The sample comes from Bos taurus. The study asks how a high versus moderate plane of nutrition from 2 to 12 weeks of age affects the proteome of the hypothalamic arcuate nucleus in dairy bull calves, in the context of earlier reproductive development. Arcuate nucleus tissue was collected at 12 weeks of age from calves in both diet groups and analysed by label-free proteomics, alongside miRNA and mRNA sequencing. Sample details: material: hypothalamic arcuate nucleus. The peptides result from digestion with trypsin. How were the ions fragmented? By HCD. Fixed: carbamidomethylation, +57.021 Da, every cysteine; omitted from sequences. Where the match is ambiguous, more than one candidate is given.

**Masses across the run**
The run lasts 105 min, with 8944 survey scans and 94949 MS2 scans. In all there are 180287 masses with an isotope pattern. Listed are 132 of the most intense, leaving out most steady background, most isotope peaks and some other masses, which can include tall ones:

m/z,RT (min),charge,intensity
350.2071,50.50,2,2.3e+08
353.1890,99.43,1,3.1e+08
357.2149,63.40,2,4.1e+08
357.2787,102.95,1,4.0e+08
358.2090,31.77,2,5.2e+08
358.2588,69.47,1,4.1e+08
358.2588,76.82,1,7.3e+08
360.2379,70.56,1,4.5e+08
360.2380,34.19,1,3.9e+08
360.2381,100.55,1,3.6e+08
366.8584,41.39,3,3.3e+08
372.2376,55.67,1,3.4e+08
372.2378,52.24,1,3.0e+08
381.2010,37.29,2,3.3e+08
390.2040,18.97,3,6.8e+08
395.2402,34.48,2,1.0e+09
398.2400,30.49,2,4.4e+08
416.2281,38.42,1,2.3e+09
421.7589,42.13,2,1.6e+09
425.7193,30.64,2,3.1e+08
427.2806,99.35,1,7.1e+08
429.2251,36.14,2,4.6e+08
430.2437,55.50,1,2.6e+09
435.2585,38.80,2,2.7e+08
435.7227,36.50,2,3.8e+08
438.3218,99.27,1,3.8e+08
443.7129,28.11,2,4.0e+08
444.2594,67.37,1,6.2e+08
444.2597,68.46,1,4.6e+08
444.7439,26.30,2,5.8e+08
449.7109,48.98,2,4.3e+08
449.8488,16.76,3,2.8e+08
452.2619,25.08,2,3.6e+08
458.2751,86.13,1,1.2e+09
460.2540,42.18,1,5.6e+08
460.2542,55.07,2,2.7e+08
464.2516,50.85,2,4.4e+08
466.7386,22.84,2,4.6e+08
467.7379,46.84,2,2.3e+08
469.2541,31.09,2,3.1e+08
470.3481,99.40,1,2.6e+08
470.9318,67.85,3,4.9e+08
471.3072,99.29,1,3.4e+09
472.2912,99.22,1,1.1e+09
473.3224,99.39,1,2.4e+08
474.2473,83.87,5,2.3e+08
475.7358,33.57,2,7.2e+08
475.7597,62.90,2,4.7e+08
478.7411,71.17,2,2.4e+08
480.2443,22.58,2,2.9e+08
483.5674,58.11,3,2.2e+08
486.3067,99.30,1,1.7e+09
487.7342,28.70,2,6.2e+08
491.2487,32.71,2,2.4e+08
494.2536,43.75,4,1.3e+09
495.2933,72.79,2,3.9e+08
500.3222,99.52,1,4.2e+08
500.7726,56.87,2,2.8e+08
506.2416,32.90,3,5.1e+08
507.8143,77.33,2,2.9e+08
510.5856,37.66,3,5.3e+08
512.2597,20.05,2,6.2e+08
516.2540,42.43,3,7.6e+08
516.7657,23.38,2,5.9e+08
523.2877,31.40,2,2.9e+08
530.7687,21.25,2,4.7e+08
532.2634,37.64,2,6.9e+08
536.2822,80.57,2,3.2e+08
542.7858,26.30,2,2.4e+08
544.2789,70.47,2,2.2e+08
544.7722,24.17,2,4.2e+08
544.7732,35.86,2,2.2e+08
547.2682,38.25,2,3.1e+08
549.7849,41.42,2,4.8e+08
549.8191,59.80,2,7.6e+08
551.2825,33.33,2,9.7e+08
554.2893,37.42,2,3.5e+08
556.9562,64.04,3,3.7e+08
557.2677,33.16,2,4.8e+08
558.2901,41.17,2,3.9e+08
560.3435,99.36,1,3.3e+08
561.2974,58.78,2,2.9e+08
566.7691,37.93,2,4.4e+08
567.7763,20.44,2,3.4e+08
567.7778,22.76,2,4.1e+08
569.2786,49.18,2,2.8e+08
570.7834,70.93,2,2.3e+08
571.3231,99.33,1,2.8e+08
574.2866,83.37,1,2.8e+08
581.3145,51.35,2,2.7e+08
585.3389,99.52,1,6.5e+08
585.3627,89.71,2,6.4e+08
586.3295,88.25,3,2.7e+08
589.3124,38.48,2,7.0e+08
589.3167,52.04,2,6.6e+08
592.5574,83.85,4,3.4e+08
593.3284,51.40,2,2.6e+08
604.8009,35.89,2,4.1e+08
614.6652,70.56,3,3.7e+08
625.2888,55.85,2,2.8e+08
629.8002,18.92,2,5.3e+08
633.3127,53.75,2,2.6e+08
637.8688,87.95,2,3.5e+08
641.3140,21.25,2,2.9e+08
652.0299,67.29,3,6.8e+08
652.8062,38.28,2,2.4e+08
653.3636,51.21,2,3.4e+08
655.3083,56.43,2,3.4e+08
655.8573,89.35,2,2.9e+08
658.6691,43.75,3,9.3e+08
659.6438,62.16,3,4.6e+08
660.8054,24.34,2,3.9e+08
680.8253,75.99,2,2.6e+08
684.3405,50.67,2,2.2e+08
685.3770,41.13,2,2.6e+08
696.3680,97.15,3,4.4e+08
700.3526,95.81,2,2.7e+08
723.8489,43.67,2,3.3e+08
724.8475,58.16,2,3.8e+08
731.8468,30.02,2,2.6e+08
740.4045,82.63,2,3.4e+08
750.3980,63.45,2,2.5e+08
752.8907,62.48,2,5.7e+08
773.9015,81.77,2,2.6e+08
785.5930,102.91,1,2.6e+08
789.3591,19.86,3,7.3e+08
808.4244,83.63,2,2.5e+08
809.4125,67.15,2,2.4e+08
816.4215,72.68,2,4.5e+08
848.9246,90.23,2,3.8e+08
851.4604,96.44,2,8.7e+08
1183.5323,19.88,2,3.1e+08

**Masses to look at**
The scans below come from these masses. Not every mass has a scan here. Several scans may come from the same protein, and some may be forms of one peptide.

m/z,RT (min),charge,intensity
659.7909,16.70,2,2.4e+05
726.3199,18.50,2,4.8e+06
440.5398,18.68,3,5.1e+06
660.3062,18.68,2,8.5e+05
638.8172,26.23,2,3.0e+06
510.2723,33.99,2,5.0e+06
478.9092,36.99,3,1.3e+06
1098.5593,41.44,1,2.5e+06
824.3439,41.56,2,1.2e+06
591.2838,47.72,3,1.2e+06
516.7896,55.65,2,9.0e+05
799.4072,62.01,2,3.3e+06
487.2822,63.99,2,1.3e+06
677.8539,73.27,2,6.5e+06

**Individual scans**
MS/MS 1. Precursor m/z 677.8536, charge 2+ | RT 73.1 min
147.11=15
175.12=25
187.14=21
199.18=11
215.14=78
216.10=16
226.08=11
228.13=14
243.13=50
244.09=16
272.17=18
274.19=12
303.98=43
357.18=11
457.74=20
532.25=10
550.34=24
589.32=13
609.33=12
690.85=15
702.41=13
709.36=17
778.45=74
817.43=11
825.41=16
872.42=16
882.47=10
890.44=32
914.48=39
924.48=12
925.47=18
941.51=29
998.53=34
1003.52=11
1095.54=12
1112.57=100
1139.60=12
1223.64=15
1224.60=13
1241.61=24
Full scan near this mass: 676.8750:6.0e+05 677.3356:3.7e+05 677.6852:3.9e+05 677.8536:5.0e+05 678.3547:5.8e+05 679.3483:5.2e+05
Ions assigned: 175.12 is y1 +R, 274.19 is y2 +V, 550.34 is y4 +YL, 778.45 is y6 +VE, 941.51 is y7 +Y, 998.53 is y8 +G, 1112.57 is y9 +N, 1241.61 is y10 +E, 243.13 is b2 +IE, 357.18 is b3 +N, 924.48 is y7-NH3, 1095.54 is y9-NH3, 215.14 is a2, 216.10 is int. EN-CO, 226.08 is int. EN-H2O, 244.09 is int. EN
Call: IENGYVEYLVR
Probability: 99%
Protein: Haptoglobin (HP, Q2TBU0)
Probable co-eluting peptide: EQERLAYINPDLALEEK, charge 3, m/z 677.69; its peaks: 147.11 is y1, 702.41 is y6, 817.43 is y7, 890.44 is b7, 914.48 is y8, 1003.52 is b8

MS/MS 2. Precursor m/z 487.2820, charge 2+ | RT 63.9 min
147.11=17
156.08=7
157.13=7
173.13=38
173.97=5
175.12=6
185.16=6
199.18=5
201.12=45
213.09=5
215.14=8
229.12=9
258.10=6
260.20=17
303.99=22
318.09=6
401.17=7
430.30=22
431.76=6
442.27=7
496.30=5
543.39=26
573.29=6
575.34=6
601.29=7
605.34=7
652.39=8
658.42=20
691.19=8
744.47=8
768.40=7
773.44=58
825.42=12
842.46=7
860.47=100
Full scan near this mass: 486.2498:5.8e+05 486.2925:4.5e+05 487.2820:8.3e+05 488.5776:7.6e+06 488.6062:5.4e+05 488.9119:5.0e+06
Ions assigned: 147.11 is y1 +K, 260.20 is y2 +L, 430.30 is y4 +GL, 543.39 is y5 +I, 658.42 is y6 +D, 773.44 is y7 +D, 860.47 is y8 +S, 201.12 is b2 +LS, 601.29 is b6, 842.46 is y8-H2O, 173.13 is a2, 573.29 is a6, 229.12 is int. DI, 318.09 is int. SDD, 401.17 is int. DDIG
Call: LSDDIGLLK
Probability: 99%
Protein: Centromere/kinetochore protein zw10 homolog (ZW10, A0AAF6DLP6)

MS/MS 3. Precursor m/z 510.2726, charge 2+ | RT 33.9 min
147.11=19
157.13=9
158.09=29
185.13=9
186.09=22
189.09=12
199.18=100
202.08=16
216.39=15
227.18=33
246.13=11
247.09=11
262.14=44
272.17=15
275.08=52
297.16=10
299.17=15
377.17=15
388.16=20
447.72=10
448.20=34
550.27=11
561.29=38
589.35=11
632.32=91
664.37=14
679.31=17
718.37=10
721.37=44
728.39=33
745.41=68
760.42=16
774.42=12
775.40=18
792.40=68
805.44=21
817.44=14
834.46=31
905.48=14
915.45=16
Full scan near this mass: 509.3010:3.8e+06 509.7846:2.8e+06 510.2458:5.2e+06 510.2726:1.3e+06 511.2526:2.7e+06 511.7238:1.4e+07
Ions assigned: 147.11 is y1 +K, 721.37 is y7, 834.46 is y8 +L, 186.09 is b2 +NA, 299.17 is b3 +L, 817.44 is y8-NH3, 158.09 is a2
Call: NALSSSLAEK
Probability: 90%
Protein: Proenkephalin-B (PDYN, A0A3Q1MCT6)

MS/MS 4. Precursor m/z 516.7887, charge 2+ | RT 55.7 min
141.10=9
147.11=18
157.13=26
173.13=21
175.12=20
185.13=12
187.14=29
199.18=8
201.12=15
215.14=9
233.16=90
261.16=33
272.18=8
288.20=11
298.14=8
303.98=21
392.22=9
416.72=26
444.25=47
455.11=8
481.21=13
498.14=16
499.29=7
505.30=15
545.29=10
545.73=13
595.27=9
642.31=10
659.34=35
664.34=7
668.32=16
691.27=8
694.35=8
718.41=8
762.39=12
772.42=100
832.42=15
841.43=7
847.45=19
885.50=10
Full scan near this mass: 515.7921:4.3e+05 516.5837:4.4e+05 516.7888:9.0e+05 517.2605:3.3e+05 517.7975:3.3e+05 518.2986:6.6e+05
Ions assigned: 147.11 is y1 +K, 444.25 is y4 +PAE, 545.29 is y5 +T, 659.34 is y6 +N, 772.42 is y7 +L, 885.50 is y8 +L, 261.16 is b2 +FL, 642.31 is y6-NH3, 233.16 is a2, 298.14 is int. PAE
Call: FLLNTPAEK
Probability: 99%
Protein: Proenkephalin-B (PDYN, A0A3Q1MCT6)

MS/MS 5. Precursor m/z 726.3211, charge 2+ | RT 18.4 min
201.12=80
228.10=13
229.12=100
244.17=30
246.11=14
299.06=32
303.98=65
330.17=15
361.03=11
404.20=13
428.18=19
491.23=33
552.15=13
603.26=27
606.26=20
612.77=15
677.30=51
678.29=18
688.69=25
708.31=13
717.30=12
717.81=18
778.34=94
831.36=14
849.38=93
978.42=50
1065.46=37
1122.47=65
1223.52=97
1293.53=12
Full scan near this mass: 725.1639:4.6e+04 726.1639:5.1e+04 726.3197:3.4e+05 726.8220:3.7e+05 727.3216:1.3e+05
Ions assigned: 244.17 is y2 +PK, 404.20 is y3 +C, 491.23 is y4 +S, 606.26 is y5 +D, 677.30 is y6 +A, 778.34 is y7 +T, 849.38 is y8 +A, 978.42 is y9 +E, 1065.46 is y10 +S, 1122.47 is y11 +G, 1223.52 is y12 +T, 229.12 is b2 +VE, 330.17 is b3 +T, 603.26 is b6 +GSE, 831.36 is y8-H2O, 201.12 is a2, 717.81 is prec-NH3^2+, 228.10 is int. TGS-H2O, 246.11 is int. TGS
Call: VETGSEATADSCPK
Probability: 99%
Protein: Haptoglobin (HP, Q2TBU0)

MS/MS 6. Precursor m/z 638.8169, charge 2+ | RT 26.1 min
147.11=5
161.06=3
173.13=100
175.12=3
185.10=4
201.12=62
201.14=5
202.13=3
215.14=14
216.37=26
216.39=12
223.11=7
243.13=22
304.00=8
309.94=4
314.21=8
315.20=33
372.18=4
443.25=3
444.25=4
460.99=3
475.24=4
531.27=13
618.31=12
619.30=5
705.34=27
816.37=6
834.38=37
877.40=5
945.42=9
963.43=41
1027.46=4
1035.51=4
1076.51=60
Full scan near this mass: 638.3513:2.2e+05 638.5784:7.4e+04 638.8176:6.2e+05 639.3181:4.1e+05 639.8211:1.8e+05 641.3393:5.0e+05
Ions assigned: 147.11 is y1 +K, 315.20 is y3 +PA, 444.25 is y4 +E, 618.31 is y6 +SS, 705.34 is y7 +S, 834.38 is y8 +E, 963.43 is y9 +E, 1076.51 is y10 +L, 201.12 is b2 +TV, 314.21 is b3 +L, 443.25 is b4 +E, 816.37 is y8-H2O, 945.42 is y9-H2O, 173.13 is a2, 215.14 is int. LE-CO, 243.13 is int. LE, 372.18 is int. LEE
Call: TVLEESSSEPAK
Probability: 99%
Protein: Proenkephalin-B (PDYN, A0A3Q1MCT6)

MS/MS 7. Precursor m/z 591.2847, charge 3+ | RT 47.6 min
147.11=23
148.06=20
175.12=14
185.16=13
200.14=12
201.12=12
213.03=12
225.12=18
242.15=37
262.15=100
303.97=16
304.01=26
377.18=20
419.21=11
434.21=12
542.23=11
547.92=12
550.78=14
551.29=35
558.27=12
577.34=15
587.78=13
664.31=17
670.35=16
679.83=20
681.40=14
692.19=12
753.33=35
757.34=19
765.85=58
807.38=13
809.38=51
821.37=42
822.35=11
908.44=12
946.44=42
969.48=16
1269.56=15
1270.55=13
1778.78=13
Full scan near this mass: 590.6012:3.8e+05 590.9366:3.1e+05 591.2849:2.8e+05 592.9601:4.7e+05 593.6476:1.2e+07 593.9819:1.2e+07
Ions assigned: 175.12 is y1 +R, 262.15 is y2 +S, 377.18 is y3 +D, 809.38 is y7, 946.44 is y8 +H, 679.83 is y12^2+, 765.85 is y14^2+ +GD, 242.15 is b2 +LQ, 757.34 is y14-NH3^2+, 821.37 is y15-NH3^2+, 225.12 is b2-NH3
Call: LQGDANNLHGFEVDSR
Probability: 90%
Protein: DNA-directed RNA polymerases I, II, and III subunit RPABC3 (POLR2H, F2Z4H3)

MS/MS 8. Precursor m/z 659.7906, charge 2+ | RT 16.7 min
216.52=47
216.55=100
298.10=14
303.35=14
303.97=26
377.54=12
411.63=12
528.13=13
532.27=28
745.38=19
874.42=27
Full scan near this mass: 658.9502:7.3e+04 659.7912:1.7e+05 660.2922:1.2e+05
Ions assigned: 532.27 is y4, 745.38 is y6 +NV, 874.42 is y7 +E, 298.10 is b3-H2O
Call: EGEEENVEQQK
Probability: 90%
Protein: Polynucleotide kinase 3'-phosphatase (PNKP, A0AAA9TS03)

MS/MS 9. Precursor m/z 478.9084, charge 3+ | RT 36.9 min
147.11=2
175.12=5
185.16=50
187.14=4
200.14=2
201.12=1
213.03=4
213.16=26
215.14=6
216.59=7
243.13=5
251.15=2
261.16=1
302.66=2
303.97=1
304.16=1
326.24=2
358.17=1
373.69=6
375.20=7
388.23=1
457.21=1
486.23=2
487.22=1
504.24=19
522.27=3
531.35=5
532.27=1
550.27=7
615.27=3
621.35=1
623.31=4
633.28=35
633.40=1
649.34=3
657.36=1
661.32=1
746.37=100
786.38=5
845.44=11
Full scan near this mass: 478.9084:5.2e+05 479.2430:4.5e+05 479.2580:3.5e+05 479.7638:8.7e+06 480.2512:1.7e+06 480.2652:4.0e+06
Ions assigned: 147.11 is y1 +K, 261.16 is y2 +N, 375.20 is y3 +N, 522.27 is y4 +F, 623.31 is y5 +T, 786.38 is y6 +Y, 661.32 is y12^2+, 251.15 is b2 +LH, 550.27 is b6, 649.34 is b7 +V, 358.17 is y3-NH3, 532.27 is b6-H2O, 621.35 is a7
Call: LHAGNGVYTFNNK
Probability: 90%
Protein: Haptoglobin (HP, Q2TBU0)

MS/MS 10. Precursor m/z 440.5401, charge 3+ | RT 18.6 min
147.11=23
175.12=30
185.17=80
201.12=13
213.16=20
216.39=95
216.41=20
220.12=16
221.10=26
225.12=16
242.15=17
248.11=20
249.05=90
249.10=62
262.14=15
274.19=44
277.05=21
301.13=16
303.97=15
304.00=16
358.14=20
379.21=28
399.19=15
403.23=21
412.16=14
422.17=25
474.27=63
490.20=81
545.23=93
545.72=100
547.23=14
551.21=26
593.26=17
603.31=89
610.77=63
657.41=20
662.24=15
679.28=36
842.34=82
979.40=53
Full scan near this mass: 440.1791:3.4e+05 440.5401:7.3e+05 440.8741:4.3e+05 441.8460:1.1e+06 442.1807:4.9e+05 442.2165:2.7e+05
Ions assigned: 147.11 is y1 +K, 262.14 is y2 +D, 422.17 is y3 +C, 551.21 is y4 +E, 679.28 is y5 +Q, 842.34 is y6 +Y, 979.40 is y7 +H, 490.20 is y7^2+, 610.77 is y9^2+ +LQ, 213.16 is b2 +VL, 662.24 is y5-NH3, 545.23 is y8-H2O^2+, 545.72 is y8-NH3^2+, 185.17 is a2, 242.15 is int. LQ, 301.13 is int. HY, 379.21 is int. LQH
Call: VLQHYQECDK
Probability: 99%
Protein: Mitochondrial carrier homolog 2 (MTCH2, Q9N285)

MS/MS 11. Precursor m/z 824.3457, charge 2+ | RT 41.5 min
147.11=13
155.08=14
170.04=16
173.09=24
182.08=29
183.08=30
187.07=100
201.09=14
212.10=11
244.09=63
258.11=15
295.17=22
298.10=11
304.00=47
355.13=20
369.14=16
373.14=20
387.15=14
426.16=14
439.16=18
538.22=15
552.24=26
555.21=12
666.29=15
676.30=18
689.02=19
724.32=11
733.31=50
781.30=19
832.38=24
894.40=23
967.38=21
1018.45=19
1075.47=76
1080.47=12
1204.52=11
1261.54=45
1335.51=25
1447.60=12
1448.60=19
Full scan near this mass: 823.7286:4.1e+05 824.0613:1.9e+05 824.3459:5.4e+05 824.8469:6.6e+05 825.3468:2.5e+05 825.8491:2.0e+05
Ions assigned: 182.08 is y1 +Y, 295.17 is y2 +L, 676.30 is y5 +HED, 733.31 is y6 +G, 832.38 is y7 +V, 1018.45 is y9 +GE, 1075.47 is y10 +G, 1204.52 is y11 +E, 1261.54 is y12 +G, 1447.60 is y14 +GE, 201.09 is b2 +EA, 258.11 is b3 +G, 387.15 is b4 +E, 183.08 is b2-H2O, 369.14 is b4-H2O, 426.16 is b5-H2O, 555.21 is b6-H2O, 1335.51 is b14-H2O, 1448.60 is b15-H2O, 173.09 is a2, 187.07 is int. GE, 244.09 is int. GEG, 373.14 is int. GEGE, 439.16 is int. GHED
Call: EAGEGEGGEVGHEDLY
Probability: 99%
Protein: Proenkephalin-B (PDYN, A0A3Q1MCT6)

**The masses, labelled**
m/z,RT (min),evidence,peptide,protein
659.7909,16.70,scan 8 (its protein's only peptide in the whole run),EGEEENVEQQK,PNKP (rests on one peptide)
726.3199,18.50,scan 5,VETGSEATADSCPK,HP
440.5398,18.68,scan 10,VLQHYQECDK,MTCH2
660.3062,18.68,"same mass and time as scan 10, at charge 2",VLQHYQECDK,MTCH2
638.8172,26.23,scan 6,TVLEESSSEPAK,PDYN
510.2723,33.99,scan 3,NALSSSLAEK,PDYN
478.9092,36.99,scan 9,LHAGNGVYTFNNK,HP
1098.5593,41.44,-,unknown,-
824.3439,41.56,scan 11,EAGEGEGGEVGHEDLY,PDYN
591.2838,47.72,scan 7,LQGDANNLHGFEVDSR,POLR2H
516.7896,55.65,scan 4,FLLNTPAEK,PDYN
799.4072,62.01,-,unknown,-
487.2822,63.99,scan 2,LSDDIGLLK,ZW10
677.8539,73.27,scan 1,IENGYVEYLVR,HP

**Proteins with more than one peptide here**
- Scans 1, 5 and 9: 3 peptides of Haptoglobin (HP, Q2TBU0). These scans cover residues 19-32, 55-67 and 93-103 of its 401 residues.
- Scans 3, 4, 6 and 11: 4 peptides of Proenkephalin-B (PDYN, A0A3Q1MCT6). These scans cover residues 96-107, 121-139 and 203-218 of its 268 residues.